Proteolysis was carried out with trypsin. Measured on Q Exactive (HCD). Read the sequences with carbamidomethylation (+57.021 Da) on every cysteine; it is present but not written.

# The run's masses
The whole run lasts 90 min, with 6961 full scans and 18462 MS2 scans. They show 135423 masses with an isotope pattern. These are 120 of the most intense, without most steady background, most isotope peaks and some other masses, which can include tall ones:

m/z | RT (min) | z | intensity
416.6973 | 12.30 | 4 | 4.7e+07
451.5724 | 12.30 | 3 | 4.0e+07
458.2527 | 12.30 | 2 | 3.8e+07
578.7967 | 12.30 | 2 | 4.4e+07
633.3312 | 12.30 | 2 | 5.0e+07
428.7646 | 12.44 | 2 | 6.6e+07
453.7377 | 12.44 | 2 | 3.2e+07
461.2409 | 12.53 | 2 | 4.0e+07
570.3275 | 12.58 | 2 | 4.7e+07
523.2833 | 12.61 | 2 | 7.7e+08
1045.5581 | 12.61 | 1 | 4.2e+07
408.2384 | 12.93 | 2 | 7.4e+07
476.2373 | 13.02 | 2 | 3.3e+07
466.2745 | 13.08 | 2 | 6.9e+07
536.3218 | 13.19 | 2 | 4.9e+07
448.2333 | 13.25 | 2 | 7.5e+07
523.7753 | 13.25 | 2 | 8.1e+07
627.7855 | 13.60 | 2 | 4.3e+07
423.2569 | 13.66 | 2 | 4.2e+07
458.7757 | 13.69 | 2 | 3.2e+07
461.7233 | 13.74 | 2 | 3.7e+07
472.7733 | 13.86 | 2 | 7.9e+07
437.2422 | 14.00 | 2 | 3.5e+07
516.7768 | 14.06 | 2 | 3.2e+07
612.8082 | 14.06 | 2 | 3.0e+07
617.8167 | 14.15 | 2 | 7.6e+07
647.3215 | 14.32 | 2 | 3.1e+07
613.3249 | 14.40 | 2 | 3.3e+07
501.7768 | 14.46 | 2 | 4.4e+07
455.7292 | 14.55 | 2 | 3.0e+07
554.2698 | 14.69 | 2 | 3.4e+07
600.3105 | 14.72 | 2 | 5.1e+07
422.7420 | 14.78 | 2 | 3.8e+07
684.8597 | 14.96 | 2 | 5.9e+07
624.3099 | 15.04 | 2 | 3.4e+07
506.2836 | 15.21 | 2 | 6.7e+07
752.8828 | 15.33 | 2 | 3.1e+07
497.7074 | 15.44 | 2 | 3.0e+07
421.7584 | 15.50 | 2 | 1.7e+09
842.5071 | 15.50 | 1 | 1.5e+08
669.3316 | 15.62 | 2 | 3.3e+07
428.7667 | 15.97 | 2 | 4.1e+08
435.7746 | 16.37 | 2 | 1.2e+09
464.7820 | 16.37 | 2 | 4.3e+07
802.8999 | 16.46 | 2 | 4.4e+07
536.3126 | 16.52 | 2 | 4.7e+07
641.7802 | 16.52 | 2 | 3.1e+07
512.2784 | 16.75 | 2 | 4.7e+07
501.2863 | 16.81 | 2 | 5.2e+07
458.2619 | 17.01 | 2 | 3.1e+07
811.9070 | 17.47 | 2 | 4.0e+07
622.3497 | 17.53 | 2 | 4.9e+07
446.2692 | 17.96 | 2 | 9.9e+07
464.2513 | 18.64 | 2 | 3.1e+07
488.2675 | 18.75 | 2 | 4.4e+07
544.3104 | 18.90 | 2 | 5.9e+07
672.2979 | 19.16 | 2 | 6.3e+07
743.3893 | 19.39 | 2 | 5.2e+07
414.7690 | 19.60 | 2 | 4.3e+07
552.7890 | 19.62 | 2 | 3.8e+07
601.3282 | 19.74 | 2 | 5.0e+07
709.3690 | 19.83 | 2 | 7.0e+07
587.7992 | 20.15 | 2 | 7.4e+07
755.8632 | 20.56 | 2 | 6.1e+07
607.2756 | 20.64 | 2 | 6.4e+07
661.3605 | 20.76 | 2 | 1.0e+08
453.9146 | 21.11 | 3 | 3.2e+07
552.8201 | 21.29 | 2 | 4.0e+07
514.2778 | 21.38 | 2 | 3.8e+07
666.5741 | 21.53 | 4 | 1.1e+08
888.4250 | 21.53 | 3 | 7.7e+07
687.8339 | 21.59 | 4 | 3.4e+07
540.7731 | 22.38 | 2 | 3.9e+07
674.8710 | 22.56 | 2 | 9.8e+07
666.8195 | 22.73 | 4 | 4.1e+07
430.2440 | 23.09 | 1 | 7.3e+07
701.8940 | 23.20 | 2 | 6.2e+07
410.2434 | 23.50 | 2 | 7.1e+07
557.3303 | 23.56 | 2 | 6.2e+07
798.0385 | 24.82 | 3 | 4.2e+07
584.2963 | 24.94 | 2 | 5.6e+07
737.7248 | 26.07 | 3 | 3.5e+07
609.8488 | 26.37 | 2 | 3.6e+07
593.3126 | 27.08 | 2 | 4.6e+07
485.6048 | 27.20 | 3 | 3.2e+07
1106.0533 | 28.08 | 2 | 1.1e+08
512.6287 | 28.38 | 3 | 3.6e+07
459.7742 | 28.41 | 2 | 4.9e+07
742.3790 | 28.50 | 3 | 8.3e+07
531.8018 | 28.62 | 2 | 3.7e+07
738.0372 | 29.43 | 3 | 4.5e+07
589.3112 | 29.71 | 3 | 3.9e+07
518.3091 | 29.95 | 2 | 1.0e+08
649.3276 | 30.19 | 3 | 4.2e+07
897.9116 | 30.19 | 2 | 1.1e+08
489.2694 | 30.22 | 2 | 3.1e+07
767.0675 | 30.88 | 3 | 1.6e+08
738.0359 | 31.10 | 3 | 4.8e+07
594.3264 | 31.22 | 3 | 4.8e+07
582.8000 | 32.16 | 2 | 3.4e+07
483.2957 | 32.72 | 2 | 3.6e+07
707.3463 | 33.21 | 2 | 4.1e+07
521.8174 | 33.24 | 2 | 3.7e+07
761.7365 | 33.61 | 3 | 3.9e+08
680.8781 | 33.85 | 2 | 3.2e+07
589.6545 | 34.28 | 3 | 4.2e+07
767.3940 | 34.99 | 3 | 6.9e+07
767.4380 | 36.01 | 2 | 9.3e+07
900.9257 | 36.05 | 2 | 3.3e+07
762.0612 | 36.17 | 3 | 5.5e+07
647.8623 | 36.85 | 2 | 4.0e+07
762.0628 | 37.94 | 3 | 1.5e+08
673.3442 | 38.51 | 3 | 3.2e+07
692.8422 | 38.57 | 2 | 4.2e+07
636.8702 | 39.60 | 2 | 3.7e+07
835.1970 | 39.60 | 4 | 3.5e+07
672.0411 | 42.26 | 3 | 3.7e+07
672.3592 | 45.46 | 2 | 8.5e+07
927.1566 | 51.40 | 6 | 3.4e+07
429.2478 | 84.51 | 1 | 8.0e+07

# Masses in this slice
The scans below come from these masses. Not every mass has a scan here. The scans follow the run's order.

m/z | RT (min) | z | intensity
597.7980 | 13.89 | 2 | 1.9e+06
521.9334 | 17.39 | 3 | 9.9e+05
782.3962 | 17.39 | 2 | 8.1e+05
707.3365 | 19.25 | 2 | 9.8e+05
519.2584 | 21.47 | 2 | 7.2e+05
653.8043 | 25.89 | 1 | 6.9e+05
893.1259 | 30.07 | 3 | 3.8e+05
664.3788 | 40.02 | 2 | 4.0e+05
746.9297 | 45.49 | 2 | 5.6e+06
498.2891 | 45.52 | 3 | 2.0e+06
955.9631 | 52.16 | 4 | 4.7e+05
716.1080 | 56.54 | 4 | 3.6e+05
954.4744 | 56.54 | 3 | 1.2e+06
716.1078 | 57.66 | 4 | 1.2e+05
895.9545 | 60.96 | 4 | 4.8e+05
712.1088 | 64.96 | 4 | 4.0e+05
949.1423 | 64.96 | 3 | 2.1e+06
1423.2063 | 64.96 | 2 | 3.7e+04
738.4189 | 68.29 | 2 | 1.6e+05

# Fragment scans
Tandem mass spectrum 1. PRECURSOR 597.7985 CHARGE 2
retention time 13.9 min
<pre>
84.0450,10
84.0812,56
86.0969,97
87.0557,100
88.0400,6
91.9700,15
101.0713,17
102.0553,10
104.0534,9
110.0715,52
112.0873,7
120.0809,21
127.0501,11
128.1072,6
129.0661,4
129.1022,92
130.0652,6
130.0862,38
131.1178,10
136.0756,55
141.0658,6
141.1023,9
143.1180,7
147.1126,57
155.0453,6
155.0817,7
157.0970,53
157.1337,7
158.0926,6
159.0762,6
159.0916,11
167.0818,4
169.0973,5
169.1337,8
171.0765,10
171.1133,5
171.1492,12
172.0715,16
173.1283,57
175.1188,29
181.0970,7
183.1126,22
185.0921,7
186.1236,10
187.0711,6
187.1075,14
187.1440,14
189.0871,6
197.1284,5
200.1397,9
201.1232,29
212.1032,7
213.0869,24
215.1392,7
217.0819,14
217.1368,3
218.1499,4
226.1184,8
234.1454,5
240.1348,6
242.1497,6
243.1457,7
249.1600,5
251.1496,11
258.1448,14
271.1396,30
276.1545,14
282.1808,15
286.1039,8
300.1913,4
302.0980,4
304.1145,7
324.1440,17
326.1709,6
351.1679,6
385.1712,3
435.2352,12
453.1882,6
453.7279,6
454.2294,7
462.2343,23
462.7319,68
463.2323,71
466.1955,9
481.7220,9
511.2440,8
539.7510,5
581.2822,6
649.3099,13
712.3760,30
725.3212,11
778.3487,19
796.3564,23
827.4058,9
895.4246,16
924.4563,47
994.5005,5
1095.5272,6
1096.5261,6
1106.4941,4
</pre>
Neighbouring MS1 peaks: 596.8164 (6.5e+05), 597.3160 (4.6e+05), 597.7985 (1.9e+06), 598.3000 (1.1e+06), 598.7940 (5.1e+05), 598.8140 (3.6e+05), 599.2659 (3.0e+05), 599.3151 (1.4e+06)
Top candidate: VGNPDIHWEK, 99%
Ions assigned:
- y(1), 147.1126
- y(2), 276.1545
- y(3), 462.2343
- y(5), 712.3760
- y(6), 827.4058
- y(7), 924.4563
- y(7)(2+), 462.7319
- y(9), 1095.5272
- b(2), 157.0970
- b(3), 271.1396
- y(1)-NH3, 130.0862
- y(2)-H2O, 258.1448
- y(4)-H2O, 581.2822
- y(7)-H2O(2+), 453.7279
- y(8)-NH3(2+), 511.2440
- y(9)-NH3(2+), 539.7510
- b(4)-NH3, 351.1679
- b(5)-NH3, 466.1955
- a(2), 129.1022
- a(3), 243.1457
- internal PDI, 326.1709
- internal HWE, 453.1882
- internal PDIH, 463.2323
- internal PDIHW, 649.3099
- internal PDIHWE, 778.3487
- E-H2O immonium, 84.0450
- K-NH3 immonium, 84.0812
- L/I immonium, 86.0969
- N immonium, 87.0557
- D immonium, 88.0400
- E immonium, 102.0553
- H immonium, 110.0715
- W immonium, 159.0916
- y(9) isotope, 1096.5261

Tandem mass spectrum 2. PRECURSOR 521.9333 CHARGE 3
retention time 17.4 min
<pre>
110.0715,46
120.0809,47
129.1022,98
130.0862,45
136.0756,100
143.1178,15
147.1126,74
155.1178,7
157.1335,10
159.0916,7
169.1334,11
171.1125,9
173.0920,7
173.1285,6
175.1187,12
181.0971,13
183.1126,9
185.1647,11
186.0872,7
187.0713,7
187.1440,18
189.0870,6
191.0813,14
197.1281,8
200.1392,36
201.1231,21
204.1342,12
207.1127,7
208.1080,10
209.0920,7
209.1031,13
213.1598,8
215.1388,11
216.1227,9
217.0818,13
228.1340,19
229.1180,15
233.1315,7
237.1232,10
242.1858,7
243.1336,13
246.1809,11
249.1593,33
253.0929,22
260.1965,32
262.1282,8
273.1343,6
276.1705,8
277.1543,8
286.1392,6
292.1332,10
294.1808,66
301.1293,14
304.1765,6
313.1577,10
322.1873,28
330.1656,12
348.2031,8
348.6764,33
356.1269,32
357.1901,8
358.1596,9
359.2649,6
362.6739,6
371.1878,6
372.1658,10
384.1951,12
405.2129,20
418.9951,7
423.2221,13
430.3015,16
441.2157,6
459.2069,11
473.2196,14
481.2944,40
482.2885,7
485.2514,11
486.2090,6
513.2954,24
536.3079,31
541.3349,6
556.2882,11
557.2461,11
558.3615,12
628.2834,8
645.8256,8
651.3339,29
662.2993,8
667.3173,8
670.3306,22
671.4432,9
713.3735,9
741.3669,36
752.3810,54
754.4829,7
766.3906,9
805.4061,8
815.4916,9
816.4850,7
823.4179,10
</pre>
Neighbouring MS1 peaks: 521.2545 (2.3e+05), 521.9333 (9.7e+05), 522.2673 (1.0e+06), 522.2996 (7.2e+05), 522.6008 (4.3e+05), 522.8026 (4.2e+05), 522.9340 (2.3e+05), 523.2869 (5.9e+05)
Top candidate: LAHYANAATDIEFK, 99%
Ions assigned:
- y(1), 147.1126
- y(2), 294.1808
- y(3), 423.2221
- y(4), 536.3079
- y(5), 651.3339
- y(6), 752.3810
- y(7), 823.4179
- b(3), 322.1873
- b(4), 485.2514
- b(5), 556.2882
- b(6), 670.3306
- b(7), 741.3669
- b(7)(2+), 371.1878
- y(1)-H2O, 129.1022
- y(1)-NH3, 130.0862
- y(2)-H2O, 276.1705
- y(2)-NH3, 277.1543
- y(3)-H2O, 405.2129
- y(7)-H2O, 805.4061
- b(3)-H2O, 304.1765
- b(7)-NH3(2+), 362.6739
- a(2), 157.1335
- a(7), 713.3735
- internal AT, 173.0920
- internal AN, 186.0872
- internal TD-CO, 189.0870
- internal DI-CO, 201.1231
- internal AH, 209.1031
- internal IE-CO, 215.1388
- internal TD, 217.0818
- internal DI, 229.1180
- internal IE, 243.1336
- internal HY-CO, 273.1343
- internal HY, 301.1293
- internal TDI, 330.1656
- internal DIE, 358.1596
- internal AHY, 372.1658
- internal TDIE, 459.2069
- internal HYAN, 486.2090
- H immonium, 110.0715
- F immonium, 120.0809
- Y immonium, 136.0756

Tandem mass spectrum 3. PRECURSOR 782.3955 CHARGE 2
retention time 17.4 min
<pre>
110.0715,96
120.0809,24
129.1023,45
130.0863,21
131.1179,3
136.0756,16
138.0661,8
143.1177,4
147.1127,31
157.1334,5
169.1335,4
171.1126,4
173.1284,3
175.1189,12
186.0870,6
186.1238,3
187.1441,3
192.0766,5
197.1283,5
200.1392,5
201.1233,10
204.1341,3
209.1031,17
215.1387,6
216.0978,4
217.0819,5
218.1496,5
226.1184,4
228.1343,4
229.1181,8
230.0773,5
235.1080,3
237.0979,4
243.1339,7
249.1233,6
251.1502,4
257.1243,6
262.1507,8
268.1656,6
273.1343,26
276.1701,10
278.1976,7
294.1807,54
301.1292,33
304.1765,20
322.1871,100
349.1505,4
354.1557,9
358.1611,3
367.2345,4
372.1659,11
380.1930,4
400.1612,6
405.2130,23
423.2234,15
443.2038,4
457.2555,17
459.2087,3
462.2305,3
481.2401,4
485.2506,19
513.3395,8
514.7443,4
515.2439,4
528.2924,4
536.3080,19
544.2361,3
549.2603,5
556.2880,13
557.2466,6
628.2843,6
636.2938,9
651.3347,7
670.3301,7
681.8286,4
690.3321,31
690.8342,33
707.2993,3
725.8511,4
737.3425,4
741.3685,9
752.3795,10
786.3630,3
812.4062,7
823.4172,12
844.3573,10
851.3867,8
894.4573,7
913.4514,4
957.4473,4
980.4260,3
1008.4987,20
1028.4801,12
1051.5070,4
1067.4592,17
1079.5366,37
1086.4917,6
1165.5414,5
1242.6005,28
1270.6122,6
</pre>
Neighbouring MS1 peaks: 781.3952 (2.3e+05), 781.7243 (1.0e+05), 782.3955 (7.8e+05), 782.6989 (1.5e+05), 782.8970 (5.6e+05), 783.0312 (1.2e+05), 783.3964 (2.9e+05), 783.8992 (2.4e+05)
Same neutral mass as scan 2, at another charge and at about the same time. The peaks in common include that scan's b(7), y(1), y(2), y(3), y(4), y(5), y(6) and y(7).
Top candidate: LAHYANAATDIEFK, 99%
Ions assigned:
- y(1), 147.1127
- y(2), 294.1807
- y(3), 423.2234
- y(4), 536.3080
- y(5), 651.3347
- y(6), 752.3795
- y(7), 823.4172
- y(8), 894.4573
- y(9), 1008.4987
- y(10), 1079.5366
- y(11), 1242.6005
- y(12)(2+), 690.3321
- y(13)(2+), 725.8511
- b(3), 322.1871
- b(4), 485.2506
- b(5), 556.2880
- b(6), 670.3301
- b(7), 741.3685
- b(8), 812.4062
- b(9), 913.4514
- b(10), 1028.4801
- b(10)(2+), 514.7443
- b(12), 1270.6122
- y(1)-H2O, 129.1023
- y(1)-NH3, 130.0863
- y(2)-H2O, 276.1701
- y(3)-H2O, 405.2130
- b(3)-H2O, 304.1765
- a(2), 157.1334
- a(4), 457.2555
- a(5), 528.2924
- internal AN, 186.0870
- internal DI-CO, 201.1233
- internal AH, 209.1031
- internal TD, 217.0819
- internal DI, 229.1181
- internal YA, 235.1080
- internal ANA, 257.1243
- internal HY-CO, 273.1343
- internal HY, 301.1292
- internal YAN, 349.1505
- internal DIE, 358.1611
- internal AHY, 372.1659
- internal AHYA, 443.2038
- internal TDIE, 459.2087
- H immonium, 110.0715
- F immonium, 120.0809
- Y immonium, 136.0756
- b(10)(2+) isotope, 515.2439
- y(12)(2+) isotope, 690.8342
Probably mixed in: LEHTIDNLDNISENTSSAESR (3+), giving y(1) 175.1189, b(2) 243.1339, y(2) 262.1507, b(3) 380.1930, y(4) 462.2305, b(4) 481.2401, y(5) 549.2603, y(6) 636.2938, y(7) 737.3425, y(8) 851.3867, y(9) 980.4260, b(9) 1051.5070, y(10) 1067.4592, b(10) 1165.5414

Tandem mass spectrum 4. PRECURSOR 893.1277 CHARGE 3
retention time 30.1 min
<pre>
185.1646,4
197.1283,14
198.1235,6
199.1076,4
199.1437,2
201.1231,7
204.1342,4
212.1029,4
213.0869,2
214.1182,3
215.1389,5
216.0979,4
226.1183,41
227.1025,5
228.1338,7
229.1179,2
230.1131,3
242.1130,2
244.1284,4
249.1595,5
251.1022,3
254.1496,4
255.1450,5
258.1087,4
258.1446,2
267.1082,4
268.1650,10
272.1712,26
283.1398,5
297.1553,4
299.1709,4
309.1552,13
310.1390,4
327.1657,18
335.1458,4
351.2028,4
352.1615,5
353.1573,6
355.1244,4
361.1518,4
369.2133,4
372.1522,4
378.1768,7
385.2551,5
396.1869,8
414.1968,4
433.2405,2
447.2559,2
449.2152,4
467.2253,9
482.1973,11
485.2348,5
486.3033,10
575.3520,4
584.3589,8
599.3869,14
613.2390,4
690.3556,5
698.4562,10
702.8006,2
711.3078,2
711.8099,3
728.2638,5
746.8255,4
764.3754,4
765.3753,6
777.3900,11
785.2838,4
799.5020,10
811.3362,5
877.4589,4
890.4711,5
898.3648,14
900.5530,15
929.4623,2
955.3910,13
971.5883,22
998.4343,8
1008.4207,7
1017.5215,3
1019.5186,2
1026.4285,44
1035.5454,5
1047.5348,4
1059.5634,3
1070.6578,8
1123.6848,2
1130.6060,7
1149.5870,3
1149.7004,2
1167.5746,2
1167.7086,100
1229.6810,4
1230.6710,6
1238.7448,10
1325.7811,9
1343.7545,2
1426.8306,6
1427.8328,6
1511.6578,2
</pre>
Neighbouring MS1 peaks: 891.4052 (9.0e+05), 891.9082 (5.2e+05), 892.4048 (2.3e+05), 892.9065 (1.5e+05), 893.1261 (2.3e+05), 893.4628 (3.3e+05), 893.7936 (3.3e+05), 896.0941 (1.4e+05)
Top candidate: SQHEMDGLGAPQTSAPVATTVITIPR, 99%
Ions assigned:
- y(2), 272.1712
- y(3), 385.2551
- y(4), 486.3033
- y(5), 599.3869
- y(6), 698.4562
- y(7), 799.5020
- y(8), 900.5530
- y(9), 971.5883
- y(10), 1070.6578
- y(11), 1167.7086
- y(11)(2+), 584.3589
- y(12), 1238.7448
- y(13), 1325.7811
- y(14), 1426.8306
- b(2), 216.0979
- b(3), 353.1573
- b(4), 482.1973
- b(5), 613.2390
- b(6), 728.2638
- b(7), 785.2838
- b(8), 898.3648
- b(9), 955.3910
- b(10), 1026.4285
- y(2)-NH3, 255.1450
- y(11)-H2O, 1149.7004
- y(11)-H2O(2+), 575.3520
- b(3)-H2O, 335.1458
- b(10)-H2O, 1008.4207
- b(14)-H2O(2+), 711.3078
- b(15)-H2O(2+), 746.8255
- a(10), 998.4343
- internal PV, 197.1283
- internal PQ-CO, 198.1235
- internal TV, 201.1231
- internal QT-H2O, 212.1029
- internal IT, 215.1389
- internal PQ, 226.1183
- internal GLG, 228.1338
- internal QT, 230.1131
- internal HE, 267.1082
- internal APV, 268.1650
- internal APQ, 297.1553
- internal GLGA, 299.1709
- internal PQT-H2O, 309.1552
- internal PQT, 327.1657
- internal PVAT, 369.2133
- internal PQTS, 414.1968
- internal PQTSA, 485.2348
- b(14)-H2O(2+) isotope, 711.8099
- y(14) isotope, 1427.8328

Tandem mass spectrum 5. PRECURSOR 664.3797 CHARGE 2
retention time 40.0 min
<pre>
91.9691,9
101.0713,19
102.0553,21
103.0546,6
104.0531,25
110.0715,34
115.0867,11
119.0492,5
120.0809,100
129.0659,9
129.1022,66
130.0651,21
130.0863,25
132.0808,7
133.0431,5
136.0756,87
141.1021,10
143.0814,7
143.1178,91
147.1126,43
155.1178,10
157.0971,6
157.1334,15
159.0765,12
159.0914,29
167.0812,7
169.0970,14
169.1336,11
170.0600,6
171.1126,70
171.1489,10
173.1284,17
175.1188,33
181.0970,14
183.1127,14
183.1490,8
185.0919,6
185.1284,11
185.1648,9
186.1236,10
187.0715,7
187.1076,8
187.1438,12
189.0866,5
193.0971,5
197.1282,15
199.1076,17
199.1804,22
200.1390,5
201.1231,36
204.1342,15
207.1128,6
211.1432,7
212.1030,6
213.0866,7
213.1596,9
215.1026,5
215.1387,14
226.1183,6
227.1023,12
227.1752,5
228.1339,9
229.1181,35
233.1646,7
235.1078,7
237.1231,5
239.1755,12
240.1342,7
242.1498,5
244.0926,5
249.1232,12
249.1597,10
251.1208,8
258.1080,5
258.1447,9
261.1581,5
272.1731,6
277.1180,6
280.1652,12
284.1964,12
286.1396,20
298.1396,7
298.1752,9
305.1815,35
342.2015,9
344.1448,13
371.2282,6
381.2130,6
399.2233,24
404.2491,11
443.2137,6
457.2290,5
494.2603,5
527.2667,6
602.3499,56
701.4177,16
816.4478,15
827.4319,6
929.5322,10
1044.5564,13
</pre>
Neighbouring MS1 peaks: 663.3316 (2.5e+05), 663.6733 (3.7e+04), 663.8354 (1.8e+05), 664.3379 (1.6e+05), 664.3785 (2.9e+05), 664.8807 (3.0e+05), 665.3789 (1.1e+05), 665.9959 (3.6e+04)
Top candidate: GLLDLDVPTVTGK, 99%
Ions assigned:
- y(1), 147.1126
- y(2), 204.1342
- y(3), 305.1815
- y(4), 404.2491
- y(6), 602.3499
- y(7), 701.4177
- y(8), 816.4478
- y(9), 929.5322
- y(10), 1044.5564
- b(2), 171.1126
- b(3), 284.1964
- b(4), 399.2233
- y(1)-H2O, 129.1022
- y(1)-NH3, 130.0863
- y(2)-H2O, 186.1236
- y(2)-NH3, 187.1076
- b(4)-H2O, 381.2130
- a(2), 143.1178
- a(4), 371.2282
- internal VTG-H2O, 240.1342
- internal VTG, 258.1447
- internal VPT-H2O, 280.1652
- internal VPT, 298.1752
- internal LLD, 342.2015
- internal DLD, 344.1448
- internal DLDV, 443.2137
- internal LDLD, 457.2290

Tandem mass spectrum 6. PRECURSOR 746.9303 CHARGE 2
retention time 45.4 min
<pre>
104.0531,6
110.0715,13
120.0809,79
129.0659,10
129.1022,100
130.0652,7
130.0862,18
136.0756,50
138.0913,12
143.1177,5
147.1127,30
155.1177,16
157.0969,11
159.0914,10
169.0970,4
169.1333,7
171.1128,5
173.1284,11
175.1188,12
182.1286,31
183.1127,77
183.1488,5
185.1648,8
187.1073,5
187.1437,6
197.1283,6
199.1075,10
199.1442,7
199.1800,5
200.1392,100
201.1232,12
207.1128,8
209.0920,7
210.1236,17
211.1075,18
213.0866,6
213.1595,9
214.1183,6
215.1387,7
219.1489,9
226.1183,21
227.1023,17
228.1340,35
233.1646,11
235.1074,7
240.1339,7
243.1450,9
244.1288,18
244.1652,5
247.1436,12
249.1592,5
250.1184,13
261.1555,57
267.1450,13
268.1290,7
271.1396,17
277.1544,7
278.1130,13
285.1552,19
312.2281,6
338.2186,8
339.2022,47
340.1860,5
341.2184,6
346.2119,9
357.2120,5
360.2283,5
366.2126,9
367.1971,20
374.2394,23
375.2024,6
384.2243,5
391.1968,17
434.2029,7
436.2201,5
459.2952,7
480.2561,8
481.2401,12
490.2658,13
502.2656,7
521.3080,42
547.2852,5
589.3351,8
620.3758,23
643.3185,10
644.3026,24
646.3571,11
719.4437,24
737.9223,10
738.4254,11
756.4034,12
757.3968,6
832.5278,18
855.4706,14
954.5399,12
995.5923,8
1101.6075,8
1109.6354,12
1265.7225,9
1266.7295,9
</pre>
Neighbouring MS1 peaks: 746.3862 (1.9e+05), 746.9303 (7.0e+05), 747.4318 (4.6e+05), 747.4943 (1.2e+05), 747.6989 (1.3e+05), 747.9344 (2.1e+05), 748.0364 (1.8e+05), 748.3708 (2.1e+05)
Top candidate: QVGVNYIVVFLNK, 99%
Ions assigned:
- y(1), 147.1127
- y(2), 261.1555
- y(3), 374.2394
- y(4), 521.3080
- y(5), 620.3758
- y(6), 719.4437
- y(6)(2+), 360.2283
- y(7), 832.5278
- y(8), 995.5923
- y(9), 1109.6354
- y(11), 1265.7225
- b(2), 228.1340
- b(3), 285.1552
- b(4), 384.2243
- y(1)-H2O, 129.1022
- y(1)-NH3, 130.0862
- y(2)-H2O, 243.1450
- y(2)-NH3, 244.1288
- y(3)-NH3, 357.2120
- b(2)-H2O, 210.1236
- b(2)-NH3, 211.1075
- b(3)-H2O, 267.1450
- b(3)-NH3, 268.1290
- b(4)-H2O, 366.2126
- b(4)-NH3, 367.1971
- b(5)-H2O, 480.2561
- b(5)-NH3, 481.2401
- b(6)-H2O, 643.3185
- b(6)-NH3, 644.3026
- b(7)-H2O, 756.4034
- b(8)-H2O, 855.4706
- b(9)-H2O, 954.5399
- b(10)-H2O, 1101.6075
- a(2), 200.1392
- parent-H2O(2+), 737.9223
- internal VG, 157.0969
- internal IV-CO, 185.1648
- internal VV, 199.1442
- internal IV, 213.1595
- internal VN, 214.1183
- internal VF-CO, 219.1489
- internal VF, 247.1436
- internal YI-CO, 249.1592
- internal NY-CO, 250.1184
- internal GVN, 271.1396
- internal YI, 277.1544
- internal NY, 278.1130
- internal IVV, 312.2281
- internal VVF, 346.2119
- internal FLN, 375.2024
- internal NYI, 391.1968
- internal GVNY, 434.2029
- internal IVVF, 459.2952
- internal VNYI, 490.2658
- F immonium, 120.0809
- Y immonium, 136.0756
- parent-H2O(2+) isotope, 738.4254
- y(11) isotope, 1266.7295

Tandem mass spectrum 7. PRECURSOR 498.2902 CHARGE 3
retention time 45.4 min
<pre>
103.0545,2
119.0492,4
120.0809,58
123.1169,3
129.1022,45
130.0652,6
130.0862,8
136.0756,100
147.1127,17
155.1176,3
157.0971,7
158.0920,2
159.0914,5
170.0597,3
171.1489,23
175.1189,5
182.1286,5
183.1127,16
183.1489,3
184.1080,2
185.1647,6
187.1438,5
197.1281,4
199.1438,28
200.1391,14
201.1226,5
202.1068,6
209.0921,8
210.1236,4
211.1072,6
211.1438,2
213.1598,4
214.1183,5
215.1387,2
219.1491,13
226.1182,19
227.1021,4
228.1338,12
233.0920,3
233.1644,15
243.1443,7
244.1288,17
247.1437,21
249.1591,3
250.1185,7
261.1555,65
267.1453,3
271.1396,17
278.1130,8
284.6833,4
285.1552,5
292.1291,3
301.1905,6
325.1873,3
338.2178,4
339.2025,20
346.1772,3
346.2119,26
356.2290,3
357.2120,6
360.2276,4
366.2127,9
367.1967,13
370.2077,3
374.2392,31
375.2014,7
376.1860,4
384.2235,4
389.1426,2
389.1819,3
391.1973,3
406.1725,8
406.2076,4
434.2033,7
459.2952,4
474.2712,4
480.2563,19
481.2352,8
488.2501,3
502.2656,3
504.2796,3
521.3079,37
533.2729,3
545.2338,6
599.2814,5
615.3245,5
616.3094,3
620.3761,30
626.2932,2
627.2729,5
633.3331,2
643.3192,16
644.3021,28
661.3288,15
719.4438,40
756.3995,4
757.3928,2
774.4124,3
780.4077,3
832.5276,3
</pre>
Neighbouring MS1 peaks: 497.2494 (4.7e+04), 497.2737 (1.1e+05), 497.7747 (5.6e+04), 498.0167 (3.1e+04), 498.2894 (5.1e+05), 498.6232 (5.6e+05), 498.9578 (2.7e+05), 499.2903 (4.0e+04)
The same neutral mass as scan 6, at another charge and at about the same time. Recurring here: that scan's y(1), y(2), y(3), y(4), y(5), y(6), y(6)(2+) and y(7).
Top candidate: QVGVNYIVVFLNK, 99%
Ions assigned:
- y(1), 147.1127
- y(2), 261.1555
- y(3), 374.2392
- y(4), 521.3079
- y(5), 620.3761
- y(6), 719.4438
- y(6)(2+), 360.2276
- y(7), 832.5276
- b(2), 228.1338
- b(3), 285.1552
- b(4), 384.2235
- b(6), 661.3288
- b(7), 774.4124
- y(1)-H2O, 129.1022
- y(1)-NH3, 130.0862
- y(2)-H2O, 243.1443
- y(2)-NH3, 244.1288
- y(3)-H2O, 356.2290
- y(3)-NH3, 357.2120
- y(4)-NH3, 504.2796
- b(2)-H2O, 210.1236
- b(2)-NH3, 211.1072
- b(3)-H2O, 267.1453
- b(4)-H2O, 366.2127
- b(4)-NH3, 367.1967
- b(5)-H2O, 480.2563
- b(5)-NH3, 481.2352
- b(6)-H2O, 643.3192
- b(6)-NH3, 644.3021
- b(7)-H2O, 756.3995
- b(7)-NH3, 757.3928
- a(2), 200.1391
- a(6), 633.3331
- internal VG, 157.0971
- internal VV-CO, 171.1489
- internal IV-CO, 185.1647
- internal VV, 199.1438
- internal IV, 213.1598
- internal VN, 214.1183
- internal VF-CO, 219.1491
- internal VF, 247.1437
- internal NY-CO, 250.1185
- internal GVN, 271.1396
- internal NY, 278.1130
- internal VVF, 346.2119
- internal VGVN, 370.2077
- internal FLN, 375.2014
- internal NYI, 391.1973
- internal GVNY, 434.2033
- internal IVVF, 459.2952
- internal VFLN, 474.2712
- F immonium, 120.0809
- Y immonium, 136.0756

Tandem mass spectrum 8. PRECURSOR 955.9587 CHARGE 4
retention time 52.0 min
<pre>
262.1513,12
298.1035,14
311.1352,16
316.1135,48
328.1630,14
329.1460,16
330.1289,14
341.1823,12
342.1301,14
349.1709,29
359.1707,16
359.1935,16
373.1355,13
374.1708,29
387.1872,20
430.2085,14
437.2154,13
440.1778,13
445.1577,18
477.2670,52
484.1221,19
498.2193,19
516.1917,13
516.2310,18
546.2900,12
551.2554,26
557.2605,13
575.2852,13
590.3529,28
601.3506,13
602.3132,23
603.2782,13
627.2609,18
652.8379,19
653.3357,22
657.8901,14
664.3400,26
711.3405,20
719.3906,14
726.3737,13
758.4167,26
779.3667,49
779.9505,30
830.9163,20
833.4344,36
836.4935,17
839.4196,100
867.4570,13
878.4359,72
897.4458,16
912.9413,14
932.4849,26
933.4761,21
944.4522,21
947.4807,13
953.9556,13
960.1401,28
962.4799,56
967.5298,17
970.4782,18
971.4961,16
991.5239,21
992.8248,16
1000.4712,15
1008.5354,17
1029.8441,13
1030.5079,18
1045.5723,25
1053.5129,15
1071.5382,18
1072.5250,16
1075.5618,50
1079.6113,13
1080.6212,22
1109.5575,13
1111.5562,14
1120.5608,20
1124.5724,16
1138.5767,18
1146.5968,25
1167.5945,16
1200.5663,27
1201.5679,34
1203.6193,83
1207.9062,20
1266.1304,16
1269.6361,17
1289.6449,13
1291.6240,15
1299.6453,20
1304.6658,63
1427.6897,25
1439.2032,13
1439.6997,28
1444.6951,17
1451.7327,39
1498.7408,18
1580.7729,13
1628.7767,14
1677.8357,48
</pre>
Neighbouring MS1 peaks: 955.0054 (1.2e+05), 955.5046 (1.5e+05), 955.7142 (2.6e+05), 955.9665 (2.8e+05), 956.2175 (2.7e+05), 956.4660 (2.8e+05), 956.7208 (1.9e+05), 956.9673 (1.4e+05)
Top candidate: SLGEEESQ[+0.9840]VFEAHLMILNDPEFTGAIENEIKDSK, 60%; SLGEEESQVFEAHLMILNDPEFTGAIENEIKDSK picked at isotope +1, 25%; another sequence or form, 15%
A deamidated peptide is hard to tell from a heavier isotope of the unmodified one.
Ions assigned for the first candidate:
- y(3), 349.1709
- y(4), 477.2670
- y(5), 590.3529
- y(6), 719.3906
- y(7), 833.4344
- y(8), 962.4799
- y(9), 1075.5618
- y(9)(3+), 359.1935
- y(10), 1146.5968
- y(11), 1203.6193
- y(11)(2+), 602.3132
- y(12), 1304.6658
- y(12)(2+), 652.8379
- y(13), 1451.7327
- y(13)(2+), 726.3737
- y(14), 1580.7729
- y(15), 1677.8357
- y(15)(2+), 839.4196
- y(17)(2+), 953.9556
- y(27)(3+), 1030.5079
- b(4), 387.1872
- b(5), 516.2310
- b(14)(2+), 779.3667
- y(15)-NH3(2+), 830.9163
- b(5)-H2O, 498.2193
- b(6)-H2O, 627.2609
- internal GEE-H2O, 298.1035
- internal GEE, 316.1135
- internal DPE, 342.1301
- internal ENE, 373.1355
- internal PEF, 374.1708
- internal GEEE, 445.1577
- internal PEFTGA, 603.2782
- y(12)(2+) isotope, 653.3357

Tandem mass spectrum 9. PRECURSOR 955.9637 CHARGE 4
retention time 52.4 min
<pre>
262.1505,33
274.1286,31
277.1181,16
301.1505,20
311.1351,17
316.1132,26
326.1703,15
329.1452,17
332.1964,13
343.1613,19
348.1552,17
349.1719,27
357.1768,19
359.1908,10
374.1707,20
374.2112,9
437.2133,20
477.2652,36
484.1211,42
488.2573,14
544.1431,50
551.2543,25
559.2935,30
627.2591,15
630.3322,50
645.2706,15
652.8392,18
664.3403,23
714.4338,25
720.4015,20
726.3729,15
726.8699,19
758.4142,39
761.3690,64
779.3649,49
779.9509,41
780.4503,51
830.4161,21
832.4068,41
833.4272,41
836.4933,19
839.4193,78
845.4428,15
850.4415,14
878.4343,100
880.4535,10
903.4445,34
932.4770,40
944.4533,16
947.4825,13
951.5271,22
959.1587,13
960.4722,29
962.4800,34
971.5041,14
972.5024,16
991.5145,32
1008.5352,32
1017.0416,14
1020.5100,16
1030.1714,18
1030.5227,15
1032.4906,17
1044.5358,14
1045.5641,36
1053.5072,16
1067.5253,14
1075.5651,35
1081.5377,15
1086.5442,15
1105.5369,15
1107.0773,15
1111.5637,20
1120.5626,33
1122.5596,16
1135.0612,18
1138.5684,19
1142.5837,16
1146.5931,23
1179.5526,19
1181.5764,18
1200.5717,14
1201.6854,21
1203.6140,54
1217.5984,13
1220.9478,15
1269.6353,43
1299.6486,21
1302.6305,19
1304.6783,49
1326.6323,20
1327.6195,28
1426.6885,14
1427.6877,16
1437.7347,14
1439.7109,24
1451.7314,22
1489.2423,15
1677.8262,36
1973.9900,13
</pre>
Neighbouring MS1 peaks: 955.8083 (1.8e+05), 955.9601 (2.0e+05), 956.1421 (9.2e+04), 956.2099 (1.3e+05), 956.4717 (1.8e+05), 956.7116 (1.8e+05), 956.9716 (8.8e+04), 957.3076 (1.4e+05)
Top candidate: SLGEEESQVFEAHLMILNDPEFTGAIENEIKDSK picked at isotope +1, 55%; SLGEEESQVFEAHLMILN[+0.9840]DPEFTGAIENEIKDSK, 30%; SLGEEESQ[+0.9840]VFEAHLMILNDPEFTGAIENEIKDSK, 5%
A deamidated peptide is hard to tell from a heavier isotope of the unmodified one.
Ions assigned for the first candidate:
- y(3), 349.1719
- y(4), 477.2652
- y(7), 833.4272
- y(8), 962.4800
- y(9), 1075.5651
- y(9)(3+), 359.1908
- y(10), 1146.5931
- y(11), 1203.6140
- y(12), 1304.6783
- y(12)(2+), 652.8392
- y(13), 1451.7314
- y(13)(2+), 726.3729
- y(15), 1677.8262
- y(15)(2+), 839.4193
- y(27)(3+), 1030.1714
- b(6), 645.2706
- y(8)-H2O, 944.4533
- y(15)-H2O(2+), 830.4161
- b(6)-H2O, 627.2591
- internal GEE, 316.1132
- internal LND, 343.1613
- internal FEA, 348.1552
- internal IEN, 357.1768
- internal PEF, 374.1707
- y(13)(2+) isotope, 726.8699

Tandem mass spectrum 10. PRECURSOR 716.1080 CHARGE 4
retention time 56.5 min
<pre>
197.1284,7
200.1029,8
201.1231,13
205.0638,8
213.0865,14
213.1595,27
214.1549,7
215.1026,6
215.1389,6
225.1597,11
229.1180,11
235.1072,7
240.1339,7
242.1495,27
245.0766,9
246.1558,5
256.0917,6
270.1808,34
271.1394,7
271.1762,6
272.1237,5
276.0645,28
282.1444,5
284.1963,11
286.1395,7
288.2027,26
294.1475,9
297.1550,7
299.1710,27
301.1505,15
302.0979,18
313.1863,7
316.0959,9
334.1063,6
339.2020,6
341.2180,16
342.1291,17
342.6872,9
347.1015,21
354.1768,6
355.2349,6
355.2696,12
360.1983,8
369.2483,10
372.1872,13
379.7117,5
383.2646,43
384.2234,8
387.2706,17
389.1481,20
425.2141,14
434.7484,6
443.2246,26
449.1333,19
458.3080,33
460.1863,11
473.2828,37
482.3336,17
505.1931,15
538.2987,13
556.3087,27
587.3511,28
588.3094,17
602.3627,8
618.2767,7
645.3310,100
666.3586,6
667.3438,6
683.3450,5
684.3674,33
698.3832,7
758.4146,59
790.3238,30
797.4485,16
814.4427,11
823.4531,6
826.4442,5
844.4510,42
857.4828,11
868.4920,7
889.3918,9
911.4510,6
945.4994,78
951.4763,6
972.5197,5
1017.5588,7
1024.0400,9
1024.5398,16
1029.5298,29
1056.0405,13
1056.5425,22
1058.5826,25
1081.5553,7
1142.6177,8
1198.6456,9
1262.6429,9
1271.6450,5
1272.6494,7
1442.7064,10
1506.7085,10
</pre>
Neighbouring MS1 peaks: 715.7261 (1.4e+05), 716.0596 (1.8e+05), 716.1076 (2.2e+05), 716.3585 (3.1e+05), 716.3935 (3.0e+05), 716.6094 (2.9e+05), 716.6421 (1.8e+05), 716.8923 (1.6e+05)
Top candidate: TAQAALQIACDLVDEGM[+15.9949]ITEQEAVLR, 99%
Ions assigned:
- y(2), 288.2027
- y(3), 387.2706
- y(4), 458.3080
- y(5), 587.3511
- y(7), 844.4510
- y(8), 945.4994
- y(9), 1058.5826
- y(11), 1262.6429
- y(13), 1506.7085
- b(3), 301.1505
- b(4), 372.1872
- b(5), 443.2246
- b(6), 556.3087
- b(7), 684.3674
- b(8), 797.4485
- b(9), 868.4920
- y(2)-NH3, 271.1762
- y(6)-NH3, 698.3832
- y(7)-H2O, 826.4442
- y(11)-CH4SO, 1198.6456
- y(13)-CH4SO, 1442.7064
- b(4)-H2O, 354.1768
- b(5)-H2O, 425.2141
- b(6)-H2O, 538.2987
- b(7)-H2O, 666.3586
- b(7)-NH3, 667.3438
- internal AQA, 271.1394
- internal AVL, 284.1963
- internal DEG, 302.0979
- internal ALQ, 313.1863
- internal EGM[+15.9949]-H2O, 316.0959
- internal EGM[+15.9949], 334.1063
- internal ACD, 347.1015
- internal LQI, 355.2349
- internal QAAL, 384.2234
- internal CDL, 389.1481
- internal DEGM[+15.9949], 449.1333
- internal IACD, 460.1863

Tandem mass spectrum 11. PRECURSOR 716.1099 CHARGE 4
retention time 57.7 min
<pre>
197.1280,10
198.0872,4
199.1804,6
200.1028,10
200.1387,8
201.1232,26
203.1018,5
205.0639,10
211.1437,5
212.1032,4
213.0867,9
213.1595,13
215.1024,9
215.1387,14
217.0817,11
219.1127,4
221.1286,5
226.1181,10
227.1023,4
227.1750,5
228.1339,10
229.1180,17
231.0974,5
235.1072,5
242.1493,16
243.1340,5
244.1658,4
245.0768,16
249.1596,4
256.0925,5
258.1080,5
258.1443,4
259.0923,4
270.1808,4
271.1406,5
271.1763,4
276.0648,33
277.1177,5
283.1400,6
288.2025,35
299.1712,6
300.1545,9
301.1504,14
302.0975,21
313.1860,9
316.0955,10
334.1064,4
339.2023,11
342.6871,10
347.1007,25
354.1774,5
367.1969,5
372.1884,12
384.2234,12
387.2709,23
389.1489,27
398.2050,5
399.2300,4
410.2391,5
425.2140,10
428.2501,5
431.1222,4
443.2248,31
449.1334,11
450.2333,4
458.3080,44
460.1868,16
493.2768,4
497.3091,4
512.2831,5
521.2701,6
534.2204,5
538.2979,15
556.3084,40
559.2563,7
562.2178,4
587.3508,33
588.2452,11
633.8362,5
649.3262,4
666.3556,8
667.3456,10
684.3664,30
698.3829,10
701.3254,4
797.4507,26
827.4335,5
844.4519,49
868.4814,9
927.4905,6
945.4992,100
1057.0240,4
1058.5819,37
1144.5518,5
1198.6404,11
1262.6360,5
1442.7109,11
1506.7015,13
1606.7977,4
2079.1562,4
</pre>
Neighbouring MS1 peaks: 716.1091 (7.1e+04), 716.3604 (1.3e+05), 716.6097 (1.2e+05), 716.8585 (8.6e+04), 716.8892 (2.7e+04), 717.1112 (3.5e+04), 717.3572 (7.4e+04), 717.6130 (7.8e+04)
Same precursor as scan 10. The peaks in common include scan 10's y(3), y(4), y(5), y(7), y(8), y(9), y(11) and y(13).
Top candidate: TAQAALQIACDLVDEGM[+15.9949]ITEQEAVLR, 99%
Ions assigned:
- y(2), 288.2025
- y(3), 387.2709
- y(4), 458.3080
- y(5), 587.3508
- y(7), 844.4519
- y(8), 945.4992
- y(9), 1058.5819
- y(11), 1262.6360
- y(13), 1506.7015
- b(3), 301.1504
- b(4), 372.1884
- b(5), 443.2248
- b(6), 556.3084
- b(7), 684.3664
- b(8), 797.4507
- b(9), 868.4814
- y(2)-NH3, 271.1763
- y(6)-NH3, 698.3829
- y(8)-H2O, 927.4905
- y(11)-CH4SO, 1198.6404
- y(13)-CH4SO, 1442.7109
- y(20)-H2O(2+), 1144.5518
- b(3)-H2O, 283.1400
- b(4)-H2O, 354.1774
- b(5)-H2O, 425.2140
- b(6)-H2O, 538.2979
- b(7)-H2O, 666.3556
- b(7)-NH3, 667.3456
- internal IT-H2O, 197.1280
- internal AQ, 200.1028
- internal DL-CO, 201.1232
- internal TE-CO, 203.1018
- internal GM[+15.9949], 205.0639
- internal TE-H2O, 213.0867
- internal LV, 213.1595
- internal VD, 215.1024
- internal IT, 215.1387
- internal DE-CO, 217.0817
- internal DL, 229.1180
- internal TE, 231.0974
- internal LQ, 242.1493
- internal DE, 245.0768
- internal EQ, 258.1080
- internal AQA, 271.1406
- internal CD, 276.0648
- internal EAV, 300.1545
- internal DEG, 302.0975
- internal ALQ, 313.1860
- internal EGM[+15.9949]-H2O, 316.0955
- internal EGM[+15.9949], 334.1064
- internal ACD, 347.1007
- internal QAAL, 384.2234
- internal CDL, 389.1489
- internal DEGM[+15.9949], 449.1334
- internal IACD, 460.1868

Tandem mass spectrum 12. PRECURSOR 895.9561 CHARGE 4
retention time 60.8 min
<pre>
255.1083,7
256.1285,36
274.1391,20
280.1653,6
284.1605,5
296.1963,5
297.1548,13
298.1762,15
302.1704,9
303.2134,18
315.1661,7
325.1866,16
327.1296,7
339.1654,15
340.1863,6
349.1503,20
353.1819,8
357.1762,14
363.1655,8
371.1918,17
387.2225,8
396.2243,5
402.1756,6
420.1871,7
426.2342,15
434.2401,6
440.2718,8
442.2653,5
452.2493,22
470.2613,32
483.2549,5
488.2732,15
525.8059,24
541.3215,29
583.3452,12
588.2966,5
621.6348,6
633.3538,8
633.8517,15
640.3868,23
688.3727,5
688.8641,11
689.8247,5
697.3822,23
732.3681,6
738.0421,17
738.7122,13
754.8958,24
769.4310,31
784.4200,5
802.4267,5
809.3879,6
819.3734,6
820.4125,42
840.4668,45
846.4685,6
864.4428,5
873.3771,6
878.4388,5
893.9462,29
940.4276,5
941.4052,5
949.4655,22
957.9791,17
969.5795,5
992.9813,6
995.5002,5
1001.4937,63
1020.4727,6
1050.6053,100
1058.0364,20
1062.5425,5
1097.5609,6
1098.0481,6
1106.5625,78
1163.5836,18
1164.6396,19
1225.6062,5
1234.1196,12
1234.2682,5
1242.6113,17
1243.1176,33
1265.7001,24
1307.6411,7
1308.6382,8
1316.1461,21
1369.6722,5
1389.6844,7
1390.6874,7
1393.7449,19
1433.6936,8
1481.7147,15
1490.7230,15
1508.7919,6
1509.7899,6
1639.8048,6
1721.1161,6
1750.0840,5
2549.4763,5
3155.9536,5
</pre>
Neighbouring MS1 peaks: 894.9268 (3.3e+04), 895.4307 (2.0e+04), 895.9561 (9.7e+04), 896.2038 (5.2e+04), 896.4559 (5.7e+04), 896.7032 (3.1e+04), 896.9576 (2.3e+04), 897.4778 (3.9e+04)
Top candidate: TISSVINSFFGTNPLSQFMDQTNPLAEVTHKR picked at isotope +1, 98%
Ions assigned:
- y(2), 303.2134
- y(3), 440.2718
- y(4), 541.3215
- y(5), 640.3868
- y(6), 769.4310
- y(7), 840.4668
- y(9), 1050.6053
- y(9)(2+), 525.8059
- y(10), 1164.6396
- y(11), 1265.7001
- y(11)(2+), 633.3538
- y(12), 1393.7449
- y(12)(2+), 697.3822
- y(13), 1508.7919
- y(13)(2+), 754.8958
- y(14), 1639.8048
- y(14)(2+), 820.4125
- y(15)(2+), 893.9462
- y(16)(2+), 957.9791
- y(17)(2+), 1001.4937
- y(18)(2+), 1058.0364
- y(19)(2+), 1106.5625
- y(19)(3+), 738.0421
- y(20)(2+), 1163.5836
- y(22)(2+), 1242.6113
- y(23)(2+), 1316.1461
- y(24)(2+), 1389.6844
- b(3), 302.1704
- b(5), 488.2732
- b(8), 802.4267
- y(12)-H2O(2+), 688.3727
- y(12)-NH3(2+), 688.8641
- y(16)-NH3(2+), 949.4655
- y(17)-NH3(2+), 992.9813
- y(19)-H2O(2+), 1097.5609
- y(19)-NH3(2+), 1098.0481
- y(23)-NH3(2+), 1307.6411
- y(26)-NH3(2+), 1481.7147
- b(3)-H2O, 284.1605
- b(4)-H2O, 371.1918
- b(5)-H2O, 470.2613
- b(6)-H2O, 583.3452
- b(8)-H2O, 784.4200
- internal SSV-H2O, 256.1285
- internal SSV, 274.1391
- internal PLS-H2O, 280.1653
- internal INS-H2O, 297.1548
- internal PLS, 298.1762
- internal INS, 315.1661
- internal NPL, 325.1866
- internal NSF, 349.1503
- internal SQF, 363.1655
- internal ISSV, 387.2225
- internal NPLA, 396.2243
- internal FGTN, 420.1871
- internal TNPL, 426.2342
- y(11)(2+) isotope, 633.8517
- y(22)(2+) isotope, 1243.1176
- y(13) isotope, 1509.7899

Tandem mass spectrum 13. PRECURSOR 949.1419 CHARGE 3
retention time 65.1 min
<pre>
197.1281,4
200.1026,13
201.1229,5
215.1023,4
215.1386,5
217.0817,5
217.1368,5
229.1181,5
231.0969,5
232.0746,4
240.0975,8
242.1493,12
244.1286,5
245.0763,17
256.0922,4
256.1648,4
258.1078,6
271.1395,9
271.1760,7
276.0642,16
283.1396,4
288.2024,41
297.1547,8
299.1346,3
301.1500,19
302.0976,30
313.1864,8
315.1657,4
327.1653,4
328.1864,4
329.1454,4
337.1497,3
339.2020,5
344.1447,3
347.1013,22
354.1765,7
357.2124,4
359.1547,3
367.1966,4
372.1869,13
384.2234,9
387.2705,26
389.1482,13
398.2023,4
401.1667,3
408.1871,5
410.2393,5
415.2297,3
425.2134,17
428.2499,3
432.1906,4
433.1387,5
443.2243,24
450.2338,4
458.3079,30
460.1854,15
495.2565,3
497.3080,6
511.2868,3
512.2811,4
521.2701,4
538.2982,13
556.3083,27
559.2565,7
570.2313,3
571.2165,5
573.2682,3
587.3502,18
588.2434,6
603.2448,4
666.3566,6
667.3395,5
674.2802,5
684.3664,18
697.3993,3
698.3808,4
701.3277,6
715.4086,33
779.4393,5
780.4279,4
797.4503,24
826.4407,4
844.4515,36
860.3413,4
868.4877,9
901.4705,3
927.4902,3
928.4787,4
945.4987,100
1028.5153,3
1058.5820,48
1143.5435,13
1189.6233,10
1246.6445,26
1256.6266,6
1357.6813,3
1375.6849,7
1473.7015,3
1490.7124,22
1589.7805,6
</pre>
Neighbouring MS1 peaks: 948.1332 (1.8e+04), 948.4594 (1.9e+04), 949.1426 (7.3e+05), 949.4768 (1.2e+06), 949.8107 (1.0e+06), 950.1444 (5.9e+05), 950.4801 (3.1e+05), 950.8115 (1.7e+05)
Against scan 10, the neutral mass is about 16.00 Da lighter. The peaks in common include scan 10's b(9), y(2), y(3), y(4), y(5), y(7), y(8) and y(9). Moved by the same mass: scan 10's y(11) to 1246.6445, y(13) to 1490.7124.
Top candidate: TAQAALQIACDLVDEGMITEQEAVLR, 99%
Ions assigned:
- y(2), 288.2024
- y(3), 387.2705
- y(4), 458.3079
- y(5), 587.3502
- y(6), 715.4086
- y(7), 844.4515
- y(8), 945.4987
- y(9), 1058.5820
- y(10), 1189.6233
- y(11), 1246.6445
- y(12), 1375.6849
- y(13), 1490.7124
- y(14), 1589.7805
- b(3), 301.1500
- b(4), 372.1869
- b(5), 443.2243
- b(6), 556.3083
- b(7), 684.3664
- b(8), 797.4503
- b(9), 868.4877
- b(10), 1028.5153
- b(11), 1143.5435
- b(12), 1256.6266
- y(2)-NH3, 271.1760
- y(6)-H2O, 697.3993
- y(6)-NH3, 698.3808
- y(7)-H2O, 826.4407
- y(8)-H2O, 927.4902
- y(8)-NH3, 928.4787
- y(12)-H2O, 1357.6813
- b(3)-H2O, 283.1396
- b(4)-H2O, 354.1765
- b(5)-H2O, 425.2134
- b(6)-H2O, 538.2982
- b(7)-H2O, 666.3566
- b(7)-NH3, 667.3395
- b(8)-H2O, 779.4393
- b(8)-NH3, 780.4279
- a(5), 415.2297
- internal IT-H2O, 197.1281
- internal AQ, 200.1026
- internal DL-CO, 201.1229
- internal VD, 215.1023
- internal IT, 215.1386
- internal DE-CO, 217.0817
- internal DL, 229.1181
- internal TE, 231.0969
- internal AC, 232.0746
- internal EQ-H2O, 240.0975
- internal LQ, 242.1493
- internal DE, 245.0763
- internal AAL, 256.1648
- internal EQ, 258.1078
- internal AQA, 271.1395
- internal CD, 276.0642
- internal DEG, 302.0976
- internal ALQ, 313.1864
- internal DLV, 328.1864
- internal QEA, 329.1454
- internal VDE, 344.1447
- internal ACD, 347.1013
- internal TEQ, 359.1547
- internal QAAL, 384.2234
- internal CDL, 389.1482
- internal VDEG, 401.1667
- internal DEGM, 433.1387
- internal IACD, 460.1854

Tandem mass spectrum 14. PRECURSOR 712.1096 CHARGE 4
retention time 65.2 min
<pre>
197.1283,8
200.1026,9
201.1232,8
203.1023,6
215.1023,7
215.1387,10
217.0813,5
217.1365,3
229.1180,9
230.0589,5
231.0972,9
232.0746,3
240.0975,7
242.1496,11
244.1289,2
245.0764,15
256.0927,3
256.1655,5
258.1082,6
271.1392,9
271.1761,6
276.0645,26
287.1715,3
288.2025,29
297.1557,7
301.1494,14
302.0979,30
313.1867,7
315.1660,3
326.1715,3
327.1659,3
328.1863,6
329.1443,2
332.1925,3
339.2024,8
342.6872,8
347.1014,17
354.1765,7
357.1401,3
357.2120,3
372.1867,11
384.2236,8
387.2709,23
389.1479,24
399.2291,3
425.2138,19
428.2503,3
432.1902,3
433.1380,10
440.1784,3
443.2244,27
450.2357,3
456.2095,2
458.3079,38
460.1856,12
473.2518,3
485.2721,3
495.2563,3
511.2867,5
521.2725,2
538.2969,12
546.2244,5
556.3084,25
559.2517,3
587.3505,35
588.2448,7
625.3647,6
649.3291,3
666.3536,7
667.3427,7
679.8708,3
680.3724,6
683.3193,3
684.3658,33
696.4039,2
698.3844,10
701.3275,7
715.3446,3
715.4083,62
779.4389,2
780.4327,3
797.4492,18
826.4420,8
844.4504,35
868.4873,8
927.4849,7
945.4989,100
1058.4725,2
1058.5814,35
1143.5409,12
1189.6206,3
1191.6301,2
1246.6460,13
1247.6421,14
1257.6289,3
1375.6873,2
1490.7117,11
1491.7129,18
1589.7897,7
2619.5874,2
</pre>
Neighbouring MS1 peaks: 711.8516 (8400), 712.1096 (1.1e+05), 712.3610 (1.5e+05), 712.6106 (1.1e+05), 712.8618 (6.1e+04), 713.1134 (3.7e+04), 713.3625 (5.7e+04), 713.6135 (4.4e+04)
The same neutral mass as scan 13, at another charge and at about the same time. The peaks in common include scan 13's y(7), y(8), y(9), y(10), y(11), y(12), y(13) and y(14).
Top candidate: TAQAALQIACDLVDEGMITEQEAVLR, 99%
Ions assigned:
- y(2), 288.2025
- y(3), 387.2709
- y(4), 458.3079
- y(5), 587.3505
- y(6), 715.4083
- y(7), 844.4504
- y(8), 945.4989
- y(8)(2+), 473.2518
- y(9), 1058.5814
- y(10), 1189.6206
- y(11), 1246.6460
- y(12), 1375.6873
- y(13), 1490.7117
- y(14), 1589.7897
- b(3), 301.1494
- b(4), 372.1867
- b(5), 443.2244
- b(6), 556.3084
- b(7), 684.3658
- b(8), 797.4492
- b(9), 868.4873
- b(11), 1143.5409
- y(2)-NH3, 271.1761
- y(6)-NH3, 698.3844
- y(7)-H2O, 826.4420
- y(8)-H2O, 927.4849
- b(4)-H2O, 354.1765
- b(5)-H2O, 425.2138
- b(6)-H2O, 538.2969
- b(7)-H2O, 666.3536
- b(7)-NH3, 667.3427
- b(8)-H2O, 779.4389
- internal IT-H2O, 197.1283
- internal AQ, 200.1026
- internal DL-CO, 201.1232
- internal TE-CO, 203.1023
- internal VD, 215.1023
- internal IT, 215.1387
- internal DE-CO, 217.0813
- internal DL, 229.1180
- internal TE, 231.0972
- internal AC, 232.0746
- internal EQ-H2O, 240.0975
- internal LQ, 242.1496
- internal DE, 245.0764
- internal AAL, 256.1655
- internal EQ, 258.1082
- internal AQA, 271.1392
- internal CD, 276.0645
- internal DEG, 302.0979
- internal ALQ, 313.1867
- internal DLV, 328.1863
- internal QEA, 329.1443
- internal ACD, 347.1014
- internal QAAL, 384.2236
- internal CDL, 389.1479
- internal DEGM, 433.1380
- internal IACD, 460.1856
- y(11) isotope, 1247.6421
- y(13) isotope, 1491.7129

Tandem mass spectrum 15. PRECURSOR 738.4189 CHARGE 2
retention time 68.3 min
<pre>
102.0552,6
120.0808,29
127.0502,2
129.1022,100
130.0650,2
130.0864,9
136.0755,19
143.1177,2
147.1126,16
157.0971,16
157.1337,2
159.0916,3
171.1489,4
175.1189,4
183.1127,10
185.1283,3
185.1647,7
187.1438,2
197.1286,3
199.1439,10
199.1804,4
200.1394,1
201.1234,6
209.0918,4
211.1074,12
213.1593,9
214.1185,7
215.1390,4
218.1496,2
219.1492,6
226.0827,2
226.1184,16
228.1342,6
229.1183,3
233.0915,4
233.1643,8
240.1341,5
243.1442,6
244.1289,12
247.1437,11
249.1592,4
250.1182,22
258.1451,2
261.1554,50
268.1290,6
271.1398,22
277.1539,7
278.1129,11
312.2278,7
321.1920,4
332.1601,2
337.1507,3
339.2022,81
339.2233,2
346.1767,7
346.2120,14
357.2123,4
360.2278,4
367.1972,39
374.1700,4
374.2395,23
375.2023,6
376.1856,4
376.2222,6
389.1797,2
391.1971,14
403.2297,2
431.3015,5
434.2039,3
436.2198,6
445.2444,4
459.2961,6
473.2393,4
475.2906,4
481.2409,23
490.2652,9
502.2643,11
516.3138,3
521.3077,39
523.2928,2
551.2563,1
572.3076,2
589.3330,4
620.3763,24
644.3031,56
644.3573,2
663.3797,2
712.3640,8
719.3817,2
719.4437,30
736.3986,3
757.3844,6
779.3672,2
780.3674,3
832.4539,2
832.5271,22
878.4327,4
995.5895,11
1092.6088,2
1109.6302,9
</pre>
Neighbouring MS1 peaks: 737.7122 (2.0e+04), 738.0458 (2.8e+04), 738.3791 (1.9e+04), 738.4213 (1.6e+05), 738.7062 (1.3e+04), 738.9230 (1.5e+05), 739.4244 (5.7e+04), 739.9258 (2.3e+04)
Compared with scan 6, this peptide measures about 17.02 Da lighter. The peaks in common include scan 6's y(3), y(4), y(5), y(6), y(6)(2+), y(7), y(8) and y(9). Moved by the same mass: that scan's b(2) to 211.1074, b(3) to 268.1290, b(4) to 367.1972.
Top candidate: [-17.0265]-QVGVNYIVVFLNK, 99%
Ions assigned:
- y(1), 147.1126
- y(2), 261.1554
- y(3), 374.2395
- y(4), 521.3077
- y(5), 620.3763
- y(6), 719.4437
- y(6)(2+), 360.2278
- y(7), 832.5271
- y(8), 995.5895
- y(9), 1109.6302
- b(2), 211.1074
- b(3), 268.1290
- b(4), 367.1972
- b(5), 481.2409
- b(6), 644.3031
- b(7), 757.3844
- y(1)-H2O, 129.1022
- y(1)-NH3, 130.0864
- y(2)-H2O, 243.1442
- y(2)-NH3, 244.1289
- y(3)-NH3, 357.2123
- y(9)-NH3, 1092.6088
- b(3)-H2O, 250.1182
- a(2), 183.1127
- a(3), 240.1341
- a(4), 339.2022
- internal VG, 157.0971
- internal VV-CO, 171.1489
- internal IV-CO, 185.1647
- internal VV, 199.1439
- internal LN-CO, 200.1394
- internal IV, 213.1593
- internal VN, 214.1185
- internal VF-CO, 219.1492
- internal LN, 228.1342
- internal VF, 247.1437
- internal YI-CO, 249.1592
- internal GVN, 271.1398
- internal YI, 277.1539
- internal NY, 278.1129
- internal IVV, 312.2278
- internal VVF, 346.2120
- internal FLN, 375.2023
- internal YIV, 376.2222
- internal NYI, 391.1971
- internal GVNY, 434.2039
- internal IVVF, 459.2961
- internal YIVV, 475.2906
- internal VNYI, 490.2652
- F immonium, 120.0808
- Y immonium, 136.0755

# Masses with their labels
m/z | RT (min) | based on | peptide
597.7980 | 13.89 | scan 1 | VGNPDIHWEK
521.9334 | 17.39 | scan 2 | LAHYANAATDIEFK
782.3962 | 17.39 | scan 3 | LAHYANAATDIEFK
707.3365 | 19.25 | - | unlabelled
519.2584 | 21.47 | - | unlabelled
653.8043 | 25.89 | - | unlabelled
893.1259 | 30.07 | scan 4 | SQHEMDGLGAPQTSAPVATTVITIPR
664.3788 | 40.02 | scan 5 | GLLDLDVPTVTGK
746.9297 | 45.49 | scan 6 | QVGVNYIVVFLNK
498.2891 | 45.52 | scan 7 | QVGVNYIVVFLNK
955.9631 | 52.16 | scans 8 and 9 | SLGEEESQ[+0.9840]VFEAHLMILNDPEFTGAIENEIKDSK (uncertain)
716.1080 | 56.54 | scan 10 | TAQAALQIACDLVDEGM[+15.9949]ITEQEAVLR
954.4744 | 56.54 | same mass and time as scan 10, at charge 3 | TAQAALQIACDLVDEGM[+15.9949]ITEQEAVLR
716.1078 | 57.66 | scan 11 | TAQAALQIACDLVDEGM[+15.9949]ITEQEAVLR
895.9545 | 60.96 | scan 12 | TISSVINSFFGTNPLSQFMDQTNPLAEVTHKR picked at isotope +1
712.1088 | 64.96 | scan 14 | TAQAALQIACDLVDEGMITEQEAVLR
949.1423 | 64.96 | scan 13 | TAQAALQIACDLVDEGMITEQEAVLR
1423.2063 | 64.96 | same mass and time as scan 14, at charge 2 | TAQAALQIACDLVDEGMITEQEAVLR
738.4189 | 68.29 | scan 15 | [-17.0265]-QVGVNYIVVFLNK